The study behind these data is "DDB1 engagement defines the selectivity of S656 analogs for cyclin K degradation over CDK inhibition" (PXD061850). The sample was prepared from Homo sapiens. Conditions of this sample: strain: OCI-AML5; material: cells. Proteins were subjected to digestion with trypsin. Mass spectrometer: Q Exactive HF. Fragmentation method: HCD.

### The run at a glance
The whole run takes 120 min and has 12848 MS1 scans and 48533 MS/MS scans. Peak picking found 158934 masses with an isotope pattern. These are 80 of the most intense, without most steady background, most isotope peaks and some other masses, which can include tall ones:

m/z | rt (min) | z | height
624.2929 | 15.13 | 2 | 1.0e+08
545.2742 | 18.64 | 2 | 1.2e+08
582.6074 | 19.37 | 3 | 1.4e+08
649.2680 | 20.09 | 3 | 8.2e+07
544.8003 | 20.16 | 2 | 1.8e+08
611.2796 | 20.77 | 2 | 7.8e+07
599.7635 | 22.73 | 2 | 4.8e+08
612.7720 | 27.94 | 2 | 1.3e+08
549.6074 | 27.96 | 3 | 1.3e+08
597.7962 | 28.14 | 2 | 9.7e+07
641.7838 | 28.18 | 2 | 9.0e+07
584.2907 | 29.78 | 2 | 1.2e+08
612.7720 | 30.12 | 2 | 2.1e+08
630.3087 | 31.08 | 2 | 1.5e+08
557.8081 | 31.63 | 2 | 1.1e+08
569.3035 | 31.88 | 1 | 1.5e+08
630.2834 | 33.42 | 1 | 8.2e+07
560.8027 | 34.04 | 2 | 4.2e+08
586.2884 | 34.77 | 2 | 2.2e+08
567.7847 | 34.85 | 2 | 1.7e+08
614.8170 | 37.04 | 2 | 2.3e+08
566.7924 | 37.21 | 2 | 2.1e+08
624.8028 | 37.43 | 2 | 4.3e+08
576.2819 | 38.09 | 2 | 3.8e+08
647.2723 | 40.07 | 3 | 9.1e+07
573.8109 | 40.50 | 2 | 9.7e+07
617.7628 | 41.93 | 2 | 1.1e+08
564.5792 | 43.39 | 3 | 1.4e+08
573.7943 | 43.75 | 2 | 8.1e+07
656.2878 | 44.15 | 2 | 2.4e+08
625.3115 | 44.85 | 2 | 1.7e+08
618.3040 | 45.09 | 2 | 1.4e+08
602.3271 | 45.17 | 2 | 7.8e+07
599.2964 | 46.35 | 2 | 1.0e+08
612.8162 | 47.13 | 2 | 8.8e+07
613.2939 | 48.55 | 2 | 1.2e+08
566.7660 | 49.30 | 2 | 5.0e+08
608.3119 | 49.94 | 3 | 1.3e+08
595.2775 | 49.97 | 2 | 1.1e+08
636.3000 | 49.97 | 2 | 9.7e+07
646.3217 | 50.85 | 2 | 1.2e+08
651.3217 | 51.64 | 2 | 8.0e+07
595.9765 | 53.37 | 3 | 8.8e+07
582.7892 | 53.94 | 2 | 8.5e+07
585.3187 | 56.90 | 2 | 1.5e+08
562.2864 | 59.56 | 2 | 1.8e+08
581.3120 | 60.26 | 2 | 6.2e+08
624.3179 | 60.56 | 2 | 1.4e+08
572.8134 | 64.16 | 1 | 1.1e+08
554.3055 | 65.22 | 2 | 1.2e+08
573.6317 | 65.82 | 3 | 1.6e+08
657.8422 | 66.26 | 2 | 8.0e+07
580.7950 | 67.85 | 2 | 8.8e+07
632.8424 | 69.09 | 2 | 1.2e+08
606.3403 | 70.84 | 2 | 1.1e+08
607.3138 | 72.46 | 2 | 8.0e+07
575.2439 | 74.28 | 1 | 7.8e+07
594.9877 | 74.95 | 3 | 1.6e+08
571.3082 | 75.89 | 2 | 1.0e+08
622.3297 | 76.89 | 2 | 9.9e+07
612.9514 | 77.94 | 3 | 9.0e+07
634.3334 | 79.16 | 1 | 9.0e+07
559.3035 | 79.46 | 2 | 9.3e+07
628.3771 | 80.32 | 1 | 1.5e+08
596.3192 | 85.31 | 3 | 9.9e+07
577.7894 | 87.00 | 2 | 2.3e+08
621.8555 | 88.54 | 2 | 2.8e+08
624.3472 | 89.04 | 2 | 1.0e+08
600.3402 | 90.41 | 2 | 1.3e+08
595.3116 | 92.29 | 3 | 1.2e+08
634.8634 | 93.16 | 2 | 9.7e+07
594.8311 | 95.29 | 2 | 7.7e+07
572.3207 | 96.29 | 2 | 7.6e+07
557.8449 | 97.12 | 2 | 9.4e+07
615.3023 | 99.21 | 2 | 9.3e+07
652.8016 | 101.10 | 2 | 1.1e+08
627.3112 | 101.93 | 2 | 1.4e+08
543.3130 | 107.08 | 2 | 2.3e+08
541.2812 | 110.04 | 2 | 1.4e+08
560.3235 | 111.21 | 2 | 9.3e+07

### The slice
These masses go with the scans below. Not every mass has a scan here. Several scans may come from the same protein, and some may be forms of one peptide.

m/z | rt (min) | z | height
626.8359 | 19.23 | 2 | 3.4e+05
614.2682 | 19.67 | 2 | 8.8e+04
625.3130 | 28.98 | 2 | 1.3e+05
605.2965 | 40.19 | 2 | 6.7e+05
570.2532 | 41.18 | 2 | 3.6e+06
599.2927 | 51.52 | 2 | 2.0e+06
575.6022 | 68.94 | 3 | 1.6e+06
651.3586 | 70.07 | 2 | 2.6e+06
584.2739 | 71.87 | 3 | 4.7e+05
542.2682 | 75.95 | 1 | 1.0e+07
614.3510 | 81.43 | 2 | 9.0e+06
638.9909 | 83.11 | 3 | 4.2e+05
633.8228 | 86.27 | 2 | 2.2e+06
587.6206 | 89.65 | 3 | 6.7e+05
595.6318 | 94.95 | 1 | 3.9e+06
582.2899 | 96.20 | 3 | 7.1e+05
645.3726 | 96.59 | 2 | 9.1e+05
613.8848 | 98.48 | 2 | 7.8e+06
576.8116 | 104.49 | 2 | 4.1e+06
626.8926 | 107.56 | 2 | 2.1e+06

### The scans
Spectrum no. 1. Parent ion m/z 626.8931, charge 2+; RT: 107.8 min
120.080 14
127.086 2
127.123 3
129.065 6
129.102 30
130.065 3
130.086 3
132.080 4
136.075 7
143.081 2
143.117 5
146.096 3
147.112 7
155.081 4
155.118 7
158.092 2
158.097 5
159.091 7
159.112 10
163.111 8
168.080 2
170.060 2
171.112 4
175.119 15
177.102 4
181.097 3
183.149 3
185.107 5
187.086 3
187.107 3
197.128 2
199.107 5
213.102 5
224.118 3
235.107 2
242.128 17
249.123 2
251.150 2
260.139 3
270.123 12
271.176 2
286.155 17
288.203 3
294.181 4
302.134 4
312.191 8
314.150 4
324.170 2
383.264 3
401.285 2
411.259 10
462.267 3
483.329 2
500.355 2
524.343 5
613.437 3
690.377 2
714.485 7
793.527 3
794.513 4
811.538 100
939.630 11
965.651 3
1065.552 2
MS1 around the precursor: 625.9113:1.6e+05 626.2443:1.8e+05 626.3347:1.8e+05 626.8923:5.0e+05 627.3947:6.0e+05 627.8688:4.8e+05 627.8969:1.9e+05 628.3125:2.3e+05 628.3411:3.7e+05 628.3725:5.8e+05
Peptide: [+26.0157]-TWKPTLVILR
Reliability: 90%
From: Actin-related protein 2/3 complex subunit 1B (ARPC1B, O15143)
Assignments: y(1)-NH3 = 158.092 | Imm-W = 159.091 | int PT-CO = 171.112 | y(1) = 175.119 | int PT-H2O = 181.097 | int PT = 199.107 | y(2)-NH3 = 271.176 | a(2) = 286.155 | y(2) = 288.203 | int PTL-H2O = 294.181 | int PTL = 312.191 | b(2) = 314.150 | y(3) = 401.285 | int PTLV = 411.259 | y(4)-NH3 = 483.329 | y(4) = 500.355 | int PTLVI = 524.343 | y(5) = 613.437 | y(6) = 714.485 | y(7)-H2O = 793.527 | y(7)-NH3 = 794.513 | y(7) = 811.538 | y(8) = 939.630

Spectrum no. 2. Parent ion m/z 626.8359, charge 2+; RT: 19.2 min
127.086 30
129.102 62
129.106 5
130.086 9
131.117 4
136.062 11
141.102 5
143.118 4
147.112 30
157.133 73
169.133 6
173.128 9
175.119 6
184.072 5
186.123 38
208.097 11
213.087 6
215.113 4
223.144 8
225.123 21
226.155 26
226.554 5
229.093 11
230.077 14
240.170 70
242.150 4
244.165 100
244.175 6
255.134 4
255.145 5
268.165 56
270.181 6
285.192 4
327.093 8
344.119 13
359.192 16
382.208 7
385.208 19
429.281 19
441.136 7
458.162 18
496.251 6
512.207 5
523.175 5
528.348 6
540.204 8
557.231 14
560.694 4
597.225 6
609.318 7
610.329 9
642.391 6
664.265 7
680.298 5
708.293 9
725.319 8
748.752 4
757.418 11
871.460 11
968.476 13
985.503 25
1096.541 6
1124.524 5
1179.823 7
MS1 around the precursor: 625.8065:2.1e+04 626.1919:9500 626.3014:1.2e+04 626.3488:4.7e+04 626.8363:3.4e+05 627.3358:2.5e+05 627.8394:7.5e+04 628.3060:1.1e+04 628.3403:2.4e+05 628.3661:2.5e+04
Peptide: [+26.0157]-IQNNDNVGKPK
Reliability: 90%
From: Serine/arginine-rich splicing factor 4 (SRSF4, Q08170)
Assignments: y(1)-H2O = 129.102 | y(1)-NH3 = 130.086 | y(1) = 147.112 | int GK = 186.123 | y(2)-H2O = 226.155 | int NN = 229.093 | int ND = 230.077 | a(2) = 240.170 | y(2) = 244.165 | b(2) = 268.165 | int VGK = 285.192 | int NND = 344.119 | b(3) = 382.208 | y(4) = 429.281 | int NNDN = 458.162 | b(4) = 496.251 | y(5) = 528.348 | y(6) = 642.391 | b(6)-NH3 = 708.293 | b(6) = 725.319 | y(7) = 757.418 | y(8) = 871.460 | y(9)-NH3 = 968.476 | y(9) = 985.503 | y(10)-NH3 = 1096.541

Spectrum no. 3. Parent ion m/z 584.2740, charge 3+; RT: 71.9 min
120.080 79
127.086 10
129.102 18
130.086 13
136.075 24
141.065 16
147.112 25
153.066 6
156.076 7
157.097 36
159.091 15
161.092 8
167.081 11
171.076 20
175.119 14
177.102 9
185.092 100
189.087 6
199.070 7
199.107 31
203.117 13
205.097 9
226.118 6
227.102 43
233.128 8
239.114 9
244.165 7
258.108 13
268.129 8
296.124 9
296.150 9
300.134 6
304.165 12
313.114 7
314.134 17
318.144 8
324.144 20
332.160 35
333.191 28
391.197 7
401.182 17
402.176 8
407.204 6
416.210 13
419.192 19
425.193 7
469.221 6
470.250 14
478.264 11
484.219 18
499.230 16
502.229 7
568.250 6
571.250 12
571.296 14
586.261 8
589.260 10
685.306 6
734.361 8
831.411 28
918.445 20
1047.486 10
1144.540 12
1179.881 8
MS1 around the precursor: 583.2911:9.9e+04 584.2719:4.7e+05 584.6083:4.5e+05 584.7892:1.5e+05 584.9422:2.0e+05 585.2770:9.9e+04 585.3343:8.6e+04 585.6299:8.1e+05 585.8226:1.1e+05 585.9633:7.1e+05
Peptide: [+26.0157]-TGFSTSPESPYTHWK
Reliability: 90%
From: Protein arginine N-methyltransferase 1 (PRMT1, Q99873)
Assignments: Imm-F = 120.080 | y(1)-H2O = 129.102 | y(1)-NH3 = 130.086 | Imm-Y = 136.075 | y(1) = 147.112 | a(2) = 157.097 | Imm-W = 159.091 | int ST-CO = 161.092 | b(2)-H2O = 167.081 | int ST-H2O = 171.076 | int GF-CO = 177.102 | b(2) = 185.092 | int ST = 189.087 | int PE-CO = 199.107 | int GF = 205.097 | int PE = 227.102 | int TH = 239.114 | int SPE-H2O = 296.124 | int HW-CO = 296.150 | a(3) = 304.165 | int SPE = 314.134 | int HW = 324.144 | b(3) = 332.160 | y(2) = 333.191 | a(4) = 391.197 | b(4)-H2O = 401.182 | int YTH = 402.176 | y(6)-H2O++ = 407.204 | y(6)++ = 416.210 | b(4) = 419.192 | int THW = 425.193 | y(3) = 470.250 | int PYTH = 499.230 | b(5)-H2O = 502.229 | y(4) = 571.296 | b(6)-H2O = 589.260 | int PYTHW = 685.306 | y(5) = 734.361 | y(6) = 831.411 | y(7) = 918.445 | y(8) = 1047.486 | y(9) = 1144.540

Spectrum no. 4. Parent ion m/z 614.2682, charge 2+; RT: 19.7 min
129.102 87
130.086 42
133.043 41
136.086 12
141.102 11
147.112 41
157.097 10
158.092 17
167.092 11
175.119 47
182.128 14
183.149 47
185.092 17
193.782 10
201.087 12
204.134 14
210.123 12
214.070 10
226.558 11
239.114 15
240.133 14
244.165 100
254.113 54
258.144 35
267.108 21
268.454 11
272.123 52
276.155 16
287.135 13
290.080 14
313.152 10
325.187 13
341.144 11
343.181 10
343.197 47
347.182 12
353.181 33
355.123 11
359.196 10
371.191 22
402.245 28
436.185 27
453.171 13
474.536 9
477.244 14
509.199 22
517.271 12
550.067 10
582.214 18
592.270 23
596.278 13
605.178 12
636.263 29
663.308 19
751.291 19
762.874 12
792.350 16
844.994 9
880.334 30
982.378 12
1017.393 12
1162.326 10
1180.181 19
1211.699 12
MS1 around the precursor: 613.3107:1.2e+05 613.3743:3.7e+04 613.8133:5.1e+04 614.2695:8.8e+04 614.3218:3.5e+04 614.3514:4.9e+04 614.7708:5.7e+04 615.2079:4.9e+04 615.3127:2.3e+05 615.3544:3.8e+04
Peptide: [+26.0157]-LAHEDAEC[+57.0215]EK
Reliability: 85%
From: ATP-binding cassette sub-family F member 2 (ABCF2, Q9UG63)
Assignments: y(1)-H2O = 129.102 | y(1)-NH3 = 130.086 | Imm-C(cam) = 133.043 | y(1) = 147.112 | a(2) = 183.149 | y(2)-H2O = 258.144 | y(2) = 276.155 | y(3) = 436.185 | int AHED = 453.171 | b(4) = 477.244 | y(8)++ = 509.199 | b(5) = 592.270 | y(5) = 636.263 | b(6) = 663.308 | y(6) = 751.291 | b(7) = 792.350 | y(7) = 880.334 | y(8) = 1017.393

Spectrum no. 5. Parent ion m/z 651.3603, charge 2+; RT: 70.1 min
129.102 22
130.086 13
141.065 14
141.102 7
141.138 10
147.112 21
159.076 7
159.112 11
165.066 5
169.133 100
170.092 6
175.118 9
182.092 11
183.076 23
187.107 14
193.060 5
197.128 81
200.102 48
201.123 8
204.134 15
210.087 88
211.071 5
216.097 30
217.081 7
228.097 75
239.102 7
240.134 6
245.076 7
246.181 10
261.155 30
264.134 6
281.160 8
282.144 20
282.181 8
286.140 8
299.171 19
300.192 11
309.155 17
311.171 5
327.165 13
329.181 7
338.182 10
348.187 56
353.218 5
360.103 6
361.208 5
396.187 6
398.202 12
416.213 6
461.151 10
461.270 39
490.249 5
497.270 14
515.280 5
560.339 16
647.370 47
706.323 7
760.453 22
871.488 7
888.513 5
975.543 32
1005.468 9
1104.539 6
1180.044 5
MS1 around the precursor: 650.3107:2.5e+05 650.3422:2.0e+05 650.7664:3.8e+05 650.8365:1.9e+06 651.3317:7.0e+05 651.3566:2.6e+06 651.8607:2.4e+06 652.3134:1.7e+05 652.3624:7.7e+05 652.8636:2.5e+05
Peptide: [+26.0157]-NSVSQISVLSGGK
Reliability: 90%
From: Actin-related protein 2/3 complex subunit 1B (ARPC1B, O15143)
Assignments: y(1)-H2O = 129.102 | y(1)-NH3 = 130.086 | b(1) = 141.065 | y(1) = 147.112 | y(2)-NH3 = 187.107 | a(2) = 200.102 | int IS = 201.123 | y(2) = 204.134 | b(2)-H2O = 210.087 | b(2)-NH3 = 211.071 | int SQ = 216.097 | b(2) = 228.097 | y(3) = 261.155 | int ISV-H2O = 282.181 | a(3) = 299.171 | int ISV = 300.192 | b(3)-H2O = 309.155 | int SQI-H2O = 311.171 | b(3) = 327.165 | int SQI = 329.181 | y(4) = 348.187 | b(4)-H2O = 396.187 | int SQIS = 416.213 | y(5) = 461.270 | y(6) = 560.339 | y(7) = 647.370 | y(8) = 760.453 | y(9)-NH3 = 871.488 | y(9) = 888.513 | y(10) = 975.543

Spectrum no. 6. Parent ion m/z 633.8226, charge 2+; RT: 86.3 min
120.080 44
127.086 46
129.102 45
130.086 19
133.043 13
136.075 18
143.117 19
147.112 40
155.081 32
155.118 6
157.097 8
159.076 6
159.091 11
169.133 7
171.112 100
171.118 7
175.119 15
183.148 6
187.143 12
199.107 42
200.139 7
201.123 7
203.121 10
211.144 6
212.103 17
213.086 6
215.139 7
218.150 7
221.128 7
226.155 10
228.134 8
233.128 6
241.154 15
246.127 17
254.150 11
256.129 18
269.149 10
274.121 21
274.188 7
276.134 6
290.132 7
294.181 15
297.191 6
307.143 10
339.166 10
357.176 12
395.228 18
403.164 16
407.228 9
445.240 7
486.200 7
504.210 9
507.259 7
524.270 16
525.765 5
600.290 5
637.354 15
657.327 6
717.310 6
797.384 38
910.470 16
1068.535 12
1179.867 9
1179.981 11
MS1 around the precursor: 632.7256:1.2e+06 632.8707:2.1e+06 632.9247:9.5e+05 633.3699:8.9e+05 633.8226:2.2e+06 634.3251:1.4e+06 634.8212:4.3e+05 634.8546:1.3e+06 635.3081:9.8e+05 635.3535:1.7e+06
Peptide: [+26.0157]-TAGTIC[+57.0215]LETFK
Reliability: 80%
From: Eukaryotic peptide chain release factor GTP-binding subunit ERF3B (GSPT2, Q8IYD1) (or a close relative), if the peptide is right
Assignments: Imm-F = 120.080 | y(1)-H2O = 129.102 | y(1)-NH3 = 130.086 | Imm-C(cam) = 133.043 | y(1) = 147.112 | int GT = 159.076 | a(2) = 171.112 | int TI-CO = 187.143 | b(2) = 199.107 | int TI = 215.139 | a(3) = 228.134 | int IC[+57.0215]-CO = 246.127 | b(3) = 256.129 | int IC[+57.0215] = 274.121 | y(2) = 294.181 | b(4)-H2O = 339.166 | b(4) = 357.176 | y(3) = 395.228 | int C[+57.0215]LE = 403.164 | int C[+57.0215]LET = 504.210 | y(4) = 524.270 | y(9)-H2O++ = 525.765 | y(5) = 637.354 | y(6) = 797.384 | y(7) = 910.470 | y(9) = 1068.535

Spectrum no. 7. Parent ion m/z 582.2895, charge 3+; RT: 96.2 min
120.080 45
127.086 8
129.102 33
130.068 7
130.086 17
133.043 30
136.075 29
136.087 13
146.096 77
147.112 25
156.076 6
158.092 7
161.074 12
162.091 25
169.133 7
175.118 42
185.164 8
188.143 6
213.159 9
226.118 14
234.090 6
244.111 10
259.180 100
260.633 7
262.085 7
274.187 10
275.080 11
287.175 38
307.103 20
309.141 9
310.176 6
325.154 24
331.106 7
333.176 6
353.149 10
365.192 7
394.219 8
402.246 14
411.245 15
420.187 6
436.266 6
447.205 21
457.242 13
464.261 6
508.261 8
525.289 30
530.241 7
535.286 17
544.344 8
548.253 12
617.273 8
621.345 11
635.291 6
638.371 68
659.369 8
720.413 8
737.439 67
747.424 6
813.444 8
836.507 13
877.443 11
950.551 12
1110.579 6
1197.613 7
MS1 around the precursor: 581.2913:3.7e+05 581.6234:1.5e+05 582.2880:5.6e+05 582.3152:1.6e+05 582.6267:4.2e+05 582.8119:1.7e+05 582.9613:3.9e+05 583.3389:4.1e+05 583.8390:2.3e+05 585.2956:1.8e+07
Peptide: [+26.0157]-LFC[+57.0215]TSC[+57.0215]NVVLNHVR
Reliability: 90%
From: CGG triplet repeat-binding protein 1 (CGGBP1, Q9UFW8)
Assignments: Imm-F = 120.080 | Imm-C(cam) = 133.043 | y(1)-NH3 = 158.092 | y(1) = 175.118 | int VL-CO = 185.164 | int VL = 213.159 | int C[+57.0215]T-CO = 234.090 | a(2) = 259.180 | int C[+57.0215]T = 262.085 | y(2) = 274.187 | int C[+57.0215]N = 275.080 | b(2) = 287.175 | int LNH = 365.192 | y(3)-NH3 = 394.219 | y(3) = 411.245 | b(3) = 447.205 | int VLNH = 464.261 | y(4)-NH3 = 508.261 | y(4) = 525.289 | b(4)-H2O = 530.241 | b(4) = 548.253 | b(5)-H2O = 617.273 | y(5)-NH3 = 621.345 | y(5) = 638.371 | y(6)-NH3 = 720.413 | y(6) = 737.439 | y(7) = 836.507 | y(8) = 950.551 | y(9) = 1110.579 | y(10) = 1197.613

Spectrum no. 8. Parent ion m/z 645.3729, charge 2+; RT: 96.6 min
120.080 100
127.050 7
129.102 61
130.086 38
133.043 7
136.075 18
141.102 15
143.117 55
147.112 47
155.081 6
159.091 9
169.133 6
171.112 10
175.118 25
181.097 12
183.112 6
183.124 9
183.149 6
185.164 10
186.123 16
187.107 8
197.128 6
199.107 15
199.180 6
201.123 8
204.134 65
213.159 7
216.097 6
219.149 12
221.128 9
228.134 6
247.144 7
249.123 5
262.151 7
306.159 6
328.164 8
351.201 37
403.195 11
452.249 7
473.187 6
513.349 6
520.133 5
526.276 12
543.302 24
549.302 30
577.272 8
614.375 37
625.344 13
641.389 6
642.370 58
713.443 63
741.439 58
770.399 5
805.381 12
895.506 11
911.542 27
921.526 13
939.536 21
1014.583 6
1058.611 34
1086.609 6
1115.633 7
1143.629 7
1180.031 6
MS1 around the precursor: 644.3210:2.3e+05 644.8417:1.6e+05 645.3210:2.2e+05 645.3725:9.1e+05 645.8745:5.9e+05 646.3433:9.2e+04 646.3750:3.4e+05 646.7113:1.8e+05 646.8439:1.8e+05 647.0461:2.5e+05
Peptide: [+26.0157]-RFVNVVPTFGK
Reliability: 75%
From: Ubiquitin-like FUBI-ribosomal protein eS30 fusion protein (FAU, P62861), if the peptide is right
Assignments: Imm-F = 120.080 | y(1)-H2O = 129.102 | y(1)-NH3 = 130.086 | y(1) = 147.112 | int VP-CO = 169.133 | int PT-CO = 171.112 | int PT-H2O = 181.097 | b(1) = 183.124 | y(2)-H2O = 186.123 | y(2)-NH3 = 187.107 | int VP = 197.128 | int PT = 199.107 | y(2) = 204.134 | int FV-CO = 219.149 | int TF-CO = 221.128 | int FV = 247.144 | int TF = 249.123 | y(3) = 351.201 | int PTFG = 403.195 | y(4) = 452.249 | b(4)-NH3 = 526.276 | b(4) = 543.302 | y(5) = 549.302 | a(5) = 614.375 | b(5)-NH3 = 625.344 | b(5) = 642.370 | a(6) = 713.443 | b(6) = 741.439 | a(8) = 911.542 | b(8)-H2O = 921.526 | b(8) = 939.536 | a(9) = 1058.611 | b(9) = 1086.609 | a(10) = 1115.633 | b(10) = 1143.629

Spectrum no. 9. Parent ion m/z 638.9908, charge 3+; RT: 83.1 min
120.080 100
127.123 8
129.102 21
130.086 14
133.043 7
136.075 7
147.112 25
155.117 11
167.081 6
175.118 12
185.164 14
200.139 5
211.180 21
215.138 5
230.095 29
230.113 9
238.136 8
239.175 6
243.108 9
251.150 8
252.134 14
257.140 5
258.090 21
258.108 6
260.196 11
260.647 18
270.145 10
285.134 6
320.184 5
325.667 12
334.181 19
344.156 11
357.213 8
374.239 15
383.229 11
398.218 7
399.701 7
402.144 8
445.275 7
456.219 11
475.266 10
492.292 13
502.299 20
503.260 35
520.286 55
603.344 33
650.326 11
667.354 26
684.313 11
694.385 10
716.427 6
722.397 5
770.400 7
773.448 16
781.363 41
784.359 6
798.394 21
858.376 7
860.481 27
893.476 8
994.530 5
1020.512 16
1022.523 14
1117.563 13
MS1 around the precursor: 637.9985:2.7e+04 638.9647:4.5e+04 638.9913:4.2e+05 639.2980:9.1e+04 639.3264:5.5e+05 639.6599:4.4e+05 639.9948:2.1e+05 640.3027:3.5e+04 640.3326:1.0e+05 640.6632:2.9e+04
Peptide: [+26.0157]-KDIHFMPC[+57.0215]SGLTGANIK
Reliability: 45%
Not ruled out: [+26.0157]-KDIHFMPC[+57.0215]SGLTGANLK (prob. 45%)
I/L variants: identical fragment masses.
From: Eukaryotic peptide chain release factor GTP-binding subunit ERF3B (GSPT2, Q8IYD1) (or a close relative)
Assignments for the leading candidate: Imm-F = 120.080 | a(1) = 127.123 | y(1)-H2O = 129.102 | y(1)-NH3 = 130.086 | Imm-C(cam) = 133.043 | y(1) = 147.112 | b(1) = 155.117 | int LT = 215.138 | int PC[+57.0215]-CO = 230.095 | int TGA = 230.113 | int GAN = 243.108 | int IH = 251.150 | b(2)-H2O = 252.134 | int HF-CO = 257.140 | int PC[+57.0215] = 258.090 | y(2) = 260.196 | b(4)++ = 260.647 | b(2) = 270.145 | int HF = 285.134 | b(5)-NH3++ = 325.667 | b(5)++ = 334.181 | int TGAN = 344.156 | y(3)-NH3 = 357.213 | y(3) = 374.239 | b(3) = 383.229 | int IHF = 398.218 | b(6)++ = 399.701 | int PC[+57.0215]SG = 402.144 | y(4) = 445.275 | a(4) = 492.292 | y(5) = 502.299 | b(4)-NH3 = 503.260 | b(4) = 520.286 | y(6) = 603.344 | b(5)-NH3 = 650.326 | b(5) = 667.354 | y(7) = 716.427 | a(6) = 770.400 | y(8) = 773.448 | b(6)-NH3 = 781.363 | b(6) = 798.394 | y(9) = 860.481 | y(10) = 1020.512 | y(11) = 1117.563

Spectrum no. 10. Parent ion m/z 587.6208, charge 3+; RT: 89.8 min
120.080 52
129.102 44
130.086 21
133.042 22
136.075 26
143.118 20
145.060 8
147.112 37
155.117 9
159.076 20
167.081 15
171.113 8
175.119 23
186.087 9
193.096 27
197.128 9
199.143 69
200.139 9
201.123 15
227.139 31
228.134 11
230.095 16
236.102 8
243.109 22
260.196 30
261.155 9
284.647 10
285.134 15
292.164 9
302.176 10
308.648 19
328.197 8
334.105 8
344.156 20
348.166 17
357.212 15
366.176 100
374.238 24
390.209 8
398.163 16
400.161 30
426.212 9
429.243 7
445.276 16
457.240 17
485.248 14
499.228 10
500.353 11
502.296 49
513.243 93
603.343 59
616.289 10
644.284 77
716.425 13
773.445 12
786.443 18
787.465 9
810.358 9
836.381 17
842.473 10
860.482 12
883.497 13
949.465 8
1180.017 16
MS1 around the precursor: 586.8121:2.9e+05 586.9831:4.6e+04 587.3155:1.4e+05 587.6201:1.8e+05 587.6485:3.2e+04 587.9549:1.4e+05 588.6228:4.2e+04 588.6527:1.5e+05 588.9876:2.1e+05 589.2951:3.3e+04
Peptide: DIHFMPC[+57.0215]SGLTGANIK
Reliability: 50%
Not ruled out: DIHFMPC[+57.0215]SGLTGANLK (prob. 50%)
I/L variants: identical fragment masses.
From: Eukaryotic peptide chain release factor GTP-binding subunit ERF3B (GSPT2, Q8IYD1) (or a close relative)
Assignments for the leading candidate: Imm-F = 120.080 | y(1)-H2O = 129.102 | y(1)-NH3 = 130.086 | Imm-C(cam) = 133.042 | int GL-CO = 143.118 | int SG = 145.060 | y(1) = 147.112 | int TG = 159.076 | int GL = 171.113 | int AN = 186.087 | int NI-CO = 200.139 | a(2) = 201.123 | int NI = 228.134 | int GAN = 243.109 | y(2) = 260.196 | int HF = 285.134 | y(6)++ = 302.176 | int TGAN = 344.156 | b(3)-H2O = 348.166 | y(3)-NH3 = 357.212 | b(3) = 366.176 | y(3) = 374.238 | y(4) = 445.276 | a(4) = 485.248 | y(5) = 502.296 | b(4) = 513.243 | y(6) = 603.343 | y(12)-NH3++ = 616.289 | b(5) = 644.284 | y(7) = 716.425 | y(8) = 773.445 | y(9)-H2O = 842.473 | y(9) = 860.482

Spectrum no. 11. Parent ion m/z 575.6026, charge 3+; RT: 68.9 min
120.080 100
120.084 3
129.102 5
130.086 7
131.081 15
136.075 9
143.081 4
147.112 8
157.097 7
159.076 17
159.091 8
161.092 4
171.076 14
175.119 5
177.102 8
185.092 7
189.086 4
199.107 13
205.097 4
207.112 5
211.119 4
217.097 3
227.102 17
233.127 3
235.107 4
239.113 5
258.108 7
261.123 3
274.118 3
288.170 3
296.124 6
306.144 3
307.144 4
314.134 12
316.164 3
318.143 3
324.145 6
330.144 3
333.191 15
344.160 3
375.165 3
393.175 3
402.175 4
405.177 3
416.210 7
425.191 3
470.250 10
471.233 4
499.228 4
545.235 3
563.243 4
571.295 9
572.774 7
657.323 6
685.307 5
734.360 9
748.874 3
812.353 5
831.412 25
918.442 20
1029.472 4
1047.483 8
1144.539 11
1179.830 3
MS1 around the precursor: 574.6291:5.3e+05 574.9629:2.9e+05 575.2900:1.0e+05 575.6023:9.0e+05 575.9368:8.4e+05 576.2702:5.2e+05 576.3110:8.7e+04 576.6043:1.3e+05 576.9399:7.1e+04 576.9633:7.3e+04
Compared with scan 3, the neutral mass is about 26.01 Da lighter. The peaks in common include scan 3's y(3), y(4), y(5), y(6), y(6)++, y(7), y(8) and y(9). Shifted by that mass: scan 3's b(2) to 159.076, b(3) to 306.144, b(4) to 393.175.
Peptide: TGFSTSPESPYTHWK
Reliability: 99%
From: Protein arginine N-methyltransferase 1 (PRMT1, Q99873)
Assignments: Imm-F = 120.080 | y(1)-H2O = 129.102 | y(1)-NH3 = 130.086 | a(2) = 131.081 | Imm-Y = 136.075 | y(1) = 147.112 | int SP-CO = 157.097 | b(2) = 159.076 | Imm-W = 159.091 | int ST-CO = 161.092 | int ST-H2O = 171.076 | int GF-CO = 177.102 | int SP = 185.092 | int ST = 189.086 | int PE-CO = 199.107 | int GF = 205.097 | int FS-CO = 207.112 | int TH-CO = 211.119 | int FS-H2O = 217.097 | int PE = 227.102 | int PY-CO = 233.127 | int FS = 235.107 | int TH = 239.113 | int PY = 261.123 | int SPE-H2O = 296.124 | b(3) = 306.144 | int SPE = 314.134 | y(2)-NH3 = 316.164 | int HW = 324.145 | y(2) = 333.191 | b(4)-H2O = 375.165 | b(4) = 393.175 | int YTH = 402.175 | y(6)++ = 416.210 | int THW = 425.191 | y(3) = 470.250 | int PYTH = 499.228 | b(6)-H2O = 563.243 | y(4) = 571.295 | y(9)++ = 572.774 | int PYTHW = 685.307 | y(5) = 734.360 | y(6) = 831.412 | y(7) = 918.442 | y(8)-H2O = 1029.472 | y(8) = 1047.483 | y(9) = 1144.539

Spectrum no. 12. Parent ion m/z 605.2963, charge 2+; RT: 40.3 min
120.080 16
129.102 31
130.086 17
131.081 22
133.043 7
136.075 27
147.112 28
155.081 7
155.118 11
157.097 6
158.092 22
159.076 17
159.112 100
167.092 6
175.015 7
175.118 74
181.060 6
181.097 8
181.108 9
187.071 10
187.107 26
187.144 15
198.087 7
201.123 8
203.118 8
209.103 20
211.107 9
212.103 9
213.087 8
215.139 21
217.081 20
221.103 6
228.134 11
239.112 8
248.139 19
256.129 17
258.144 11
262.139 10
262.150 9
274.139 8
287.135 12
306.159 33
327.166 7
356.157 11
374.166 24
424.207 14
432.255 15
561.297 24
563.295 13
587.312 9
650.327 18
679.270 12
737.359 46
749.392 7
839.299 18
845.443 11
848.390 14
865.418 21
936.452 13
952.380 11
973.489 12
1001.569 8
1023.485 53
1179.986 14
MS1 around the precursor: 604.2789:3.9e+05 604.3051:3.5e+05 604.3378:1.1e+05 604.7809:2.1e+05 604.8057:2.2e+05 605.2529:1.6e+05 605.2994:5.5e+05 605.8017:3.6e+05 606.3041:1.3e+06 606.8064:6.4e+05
Peptide: SVSAQSSMSGIR
Reliability: 99%
From: Diphosphoinositol polyphosphate phosphohydrolase 1 (NUDT3, O95989)
Assignments: int SA-CO = 131.081 | y(1)-NH3 = 158.092 | int SA = 159.076 | a(2) = 159.112 | y(1) = 175.118 | b(2) = 187.107 | b(3)-H2O = 256.129 | int VSA = 258.144 | b(3) = 274.139 | int SAQ = 287.135 | b(4)-H2O = 327.166 | int SAQS = 374.166 | y(8)-H2O++ = 424.207 | y(4) = 432.255 | y(5) = 563.295 | y(6) = 650.327 | y(7) = 737.359 | y(8)-NH3 = 848.390 | y(8) = 865.418 | y(9) = 936.452 | y(10) = 1023.485

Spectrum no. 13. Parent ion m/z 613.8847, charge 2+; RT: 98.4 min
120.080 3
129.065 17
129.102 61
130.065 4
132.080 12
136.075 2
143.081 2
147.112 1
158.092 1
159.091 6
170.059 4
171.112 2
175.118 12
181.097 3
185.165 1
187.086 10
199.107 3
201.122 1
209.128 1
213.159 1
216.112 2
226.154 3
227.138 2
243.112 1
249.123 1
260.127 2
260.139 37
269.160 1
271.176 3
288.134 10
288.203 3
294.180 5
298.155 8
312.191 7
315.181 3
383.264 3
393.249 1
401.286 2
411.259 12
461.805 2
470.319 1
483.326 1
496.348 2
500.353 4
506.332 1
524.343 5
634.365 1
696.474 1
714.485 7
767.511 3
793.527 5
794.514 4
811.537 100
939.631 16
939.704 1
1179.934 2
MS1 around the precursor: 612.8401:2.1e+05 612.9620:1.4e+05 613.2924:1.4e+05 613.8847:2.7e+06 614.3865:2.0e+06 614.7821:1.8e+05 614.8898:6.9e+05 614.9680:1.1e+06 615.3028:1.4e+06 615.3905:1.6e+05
Compared with scan 1, this peptide measures about 26.02 Da lighter. The peaks in common include scan 1's y(1), y(2), y(3), y(4), y(6), y(7) and y(8). Shifted by that mass: that scan's b(2) to 288.134.
Peptide: TWKPTLVILR
Reliability: 98%
From: Actin-related protein 2/3 complex subunit 1B (ARPC1B, O15143)
Assignments: y(1)-NH3 = 158.092 | Imm-W = 159.091 | int PT-CO = 171.112 | y(1) = 175.118 | int PT-H2O = 181.097 | int LV-CO = 185.165 | int PT = 199.107 | int LV = 213.159 | int KP = 226.154 | a(2) = 260.139 | y(2)-NH3 = 271.176 | b(2) = 288.134 | y(2) = 288.203 | int PTL-H2O = 294.180 | int PTL = 312.191 | int WK = 315.181 | y(3) = 401.286 | int PTLV = 411.259 | y(8)-NH3++ = 461.805 | y(8)++ = 470.319 | y(4)-NH3 = 483.326 | y(4) = 500.353 | int PTLVI = 524.343 | y(6)-H2O = 696.474 | y(6) = 714.485 | y(7)-H2O = 793.527 | y(7)-NH3 = 794.514 | y(7) = 811.537 | y(8) = 939.631

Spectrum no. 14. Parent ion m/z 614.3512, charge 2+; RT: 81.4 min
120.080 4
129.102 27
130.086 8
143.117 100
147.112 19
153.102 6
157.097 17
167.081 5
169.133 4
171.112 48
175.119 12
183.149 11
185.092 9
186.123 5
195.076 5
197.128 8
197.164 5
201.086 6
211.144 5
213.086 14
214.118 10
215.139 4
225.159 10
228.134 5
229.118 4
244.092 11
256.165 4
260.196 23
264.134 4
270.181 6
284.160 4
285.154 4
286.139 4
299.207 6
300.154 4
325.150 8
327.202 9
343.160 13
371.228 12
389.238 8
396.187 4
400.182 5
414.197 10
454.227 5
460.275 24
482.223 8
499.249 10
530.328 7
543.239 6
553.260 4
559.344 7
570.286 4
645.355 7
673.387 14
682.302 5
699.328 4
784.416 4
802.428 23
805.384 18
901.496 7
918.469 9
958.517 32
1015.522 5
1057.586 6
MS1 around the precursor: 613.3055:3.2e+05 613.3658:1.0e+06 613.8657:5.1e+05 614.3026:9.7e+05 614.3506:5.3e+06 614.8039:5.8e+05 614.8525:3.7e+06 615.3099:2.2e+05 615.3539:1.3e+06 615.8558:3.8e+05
Peptide: GIVGVENVAELK
Reliability: 99%
From: Glycogen phosphorylase, liver form (PYGL, P06737)
Assignments: y(1)-H2O = 129.102 | y(1)-NH3 = 130.086 | a(2) = 143.117 | y(1) = 147.112 | b(2)-H2O = 153.102 | int VG = 157.097 | b(2) = 171.112 | int NV-CO = 186.123 | int AE = 201.086 | int NV = 214.118 | int VE = 229.118 | int EN = 244.092 | int VGV = 256.165 | y(2) = 260.196 | b(3) = 270.181 | int NVA = 285.154 | int GVE = 286.139 | a(4) = 299.207 | int VAE = 300.154 | int VEN-H2O = 325.150 | b(4) = 327.202 | int VEN = 343.160 | y(3)-H2O = 371.228 | y(3) = 389.238 | int GVEN = 400.182 | int ENVA = 414.197 | y(4) = 460.275 | y(5) = 559.344 | y(6) = 673.387 | y(7)-H2O = 784.416 | y(7) = 802.428 | y(8) = 901.496 | y(9) = 958.517 | y(10) = 1057.586

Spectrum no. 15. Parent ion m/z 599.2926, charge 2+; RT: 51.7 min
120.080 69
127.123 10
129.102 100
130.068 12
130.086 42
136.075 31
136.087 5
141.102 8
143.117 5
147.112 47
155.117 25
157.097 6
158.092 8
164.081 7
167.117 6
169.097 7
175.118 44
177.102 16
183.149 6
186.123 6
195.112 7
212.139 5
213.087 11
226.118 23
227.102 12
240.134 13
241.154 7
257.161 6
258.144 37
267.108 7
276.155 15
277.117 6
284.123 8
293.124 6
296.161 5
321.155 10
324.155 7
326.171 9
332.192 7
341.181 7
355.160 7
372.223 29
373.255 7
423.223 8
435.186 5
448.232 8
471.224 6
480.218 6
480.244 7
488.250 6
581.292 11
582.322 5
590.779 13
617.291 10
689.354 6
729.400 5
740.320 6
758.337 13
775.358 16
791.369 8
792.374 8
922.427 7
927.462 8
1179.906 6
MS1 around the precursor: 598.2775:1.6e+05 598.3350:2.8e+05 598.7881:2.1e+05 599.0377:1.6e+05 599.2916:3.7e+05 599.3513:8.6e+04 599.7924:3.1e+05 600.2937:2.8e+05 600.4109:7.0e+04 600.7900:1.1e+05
Peptide: [+26.0157]-KGEFETGFEK
Reliability: 85%
From: Eukaryotic peptide chain release factor GTP-binding subunit ERF3B (GSPT2, Q8IYD1) (or a close relative)
Assignments: Imm-F = 120.080 | a(1) = 127.123 | y(1)-H2O = 129.102 | y(1)-NH3 = 130.086 | y(1) = 147.112 | b(1) = 155.117 | b(2)-NH3 = 195.112 | b(2) = 212.139 | y(2)-H2O = 258.144 | y(2) = 276.155 | int EF = 277.117 | b(3)-NH3 = 324.155 | b(3) = 341.181 | y(3) = 423.223 | int FETG = 435.186 | b(4)-NH3 = 471.224 | y(4) = 480.244 | b(4) = 488.250 | y(5) = 581.292 | prec-NH3++ = 590.779 | b(5) = 617.291 | b(7)-NH3 = 758.337 | b(7) = 775.358 | b(8) = 922.427

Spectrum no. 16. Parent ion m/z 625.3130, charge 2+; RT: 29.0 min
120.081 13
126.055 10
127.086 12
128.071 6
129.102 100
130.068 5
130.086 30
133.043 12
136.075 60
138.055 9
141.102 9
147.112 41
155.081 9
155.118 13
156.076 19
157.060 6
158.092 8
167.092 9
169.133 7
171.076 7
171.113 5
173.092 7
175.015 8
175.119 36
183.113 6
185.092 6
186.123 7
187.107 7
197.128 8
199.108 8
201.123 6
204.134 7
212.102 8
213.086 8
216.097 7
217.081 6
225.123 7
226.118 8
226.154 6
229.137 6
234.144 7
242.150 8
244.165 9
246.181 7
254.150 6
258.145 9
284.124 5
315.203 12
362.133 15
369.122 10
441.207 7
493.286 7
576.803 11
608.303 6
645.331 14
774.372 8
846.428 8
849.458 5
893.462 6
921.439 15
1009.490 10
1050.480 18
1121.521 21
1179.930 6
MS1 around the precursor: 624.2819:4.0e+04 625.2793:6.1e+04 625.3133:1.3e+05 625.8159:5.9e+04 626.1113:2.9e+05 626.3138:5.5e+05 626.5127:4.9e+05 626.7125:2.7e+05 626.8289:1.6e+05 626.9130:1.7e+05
Peptide: KAEFEEQNVR
Reliability: 99%
From: CGG triplet repeat-binding protein 1 (CGGBP1, Q9UFW8)
Assignments: Imm-F = 120.081 | y(1)-NH3 = 158.092 | y(1) = 175.119 | b(2)-NH3 = 183.113 | y(5) = 645.331 | y(6) = 774.372 | y(7) = 921.439 | y(8) = 1050.480 | y(9) = 1121.521

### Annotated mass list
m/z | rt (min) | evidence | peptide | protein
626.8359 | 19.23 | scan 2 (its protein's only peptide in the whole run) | [+26.0157]-IQNNDNVGKPK | SRSF4 (rests on one peptide)
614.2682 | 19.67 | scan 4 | [+26.0157]-LAHEDAEC[+57.0215]EK | ABCF2
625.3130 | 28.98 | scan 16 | KAEFEEQNVR | CGGBP1
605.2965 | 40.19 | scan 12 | SVSAQSSMSGIR | NUDT3
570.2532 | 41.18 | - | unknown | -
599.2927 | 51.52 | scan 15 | [+26.0157]-KGEFETGFEK | GSPT2 (or a close relative)
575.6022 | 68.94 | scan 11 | TGFSTSPESPYTHWK | PRMT1
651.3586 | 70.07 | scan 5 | [+26.0157]-NSVSQISVLSGGK | ARPC1B
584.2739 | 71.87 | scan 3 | [+26.0157]-TGFSTSPESPYTHWK | PRMT1
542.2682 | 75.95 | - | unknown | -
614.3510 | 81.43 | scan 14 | GIVGVENVAELK | PYGL
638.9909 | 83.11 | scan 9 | [+26.0157]-KDIHFMPC[+57.0215]SGLTGANIK (I or L uncertain) | GSPT2 (or a close relative)
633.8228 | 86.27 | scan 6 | [+26.0157]-TAGTIC[+57.0215]LETFK (uncertain) | GSPT2 (or a close relative), if the peptide is right
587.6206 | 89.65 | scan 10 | DIHFMPC[+57.0215]SGLTGANIK (I or L uncertain) | GSPT2 (or a close relative)
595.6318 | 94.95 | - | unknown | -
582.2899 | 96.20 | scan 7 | [+26.0157]-LFC[+57.0215]TSC[+57.0215]NVVLNHVR | CGGBP1
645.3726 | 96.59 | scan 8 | [+26.0157]-RFVNVVPTFGK (uncertain) | FAU, if the peptide is right
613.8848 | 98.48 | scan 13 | TWKPTLVILR | ARPC1B
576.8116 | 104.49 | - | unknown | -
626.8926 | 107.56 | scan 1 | [+26.0157]-TWKPTLVILR | ARPC1B

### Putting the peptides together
- Scans 1, 5 and 13: 2 peptides of Actin-related protein 2/3 complex subunit 1B (ARPC1B, O15143). These scans cover residues 85-94 and 327-339 of its 372 residues.
- Scans 7 and 16: 2 peptides of CGG triplet repeat-binding protein 1 (CGGBP1, Q9UFW8). These scans cover residues 41-54 and 71-80 of its 167 residues.
- Scans 9, 10 and 15: 3 peptides of Eukaryotic peptide chain release factor GTP-binding subunit ERF3B (GSPT2, Q8IYD1). These scans cover residues 316-325 and 383-399 of its 628 residues. Each could also come from a close relative. Scan 6 may belong here too.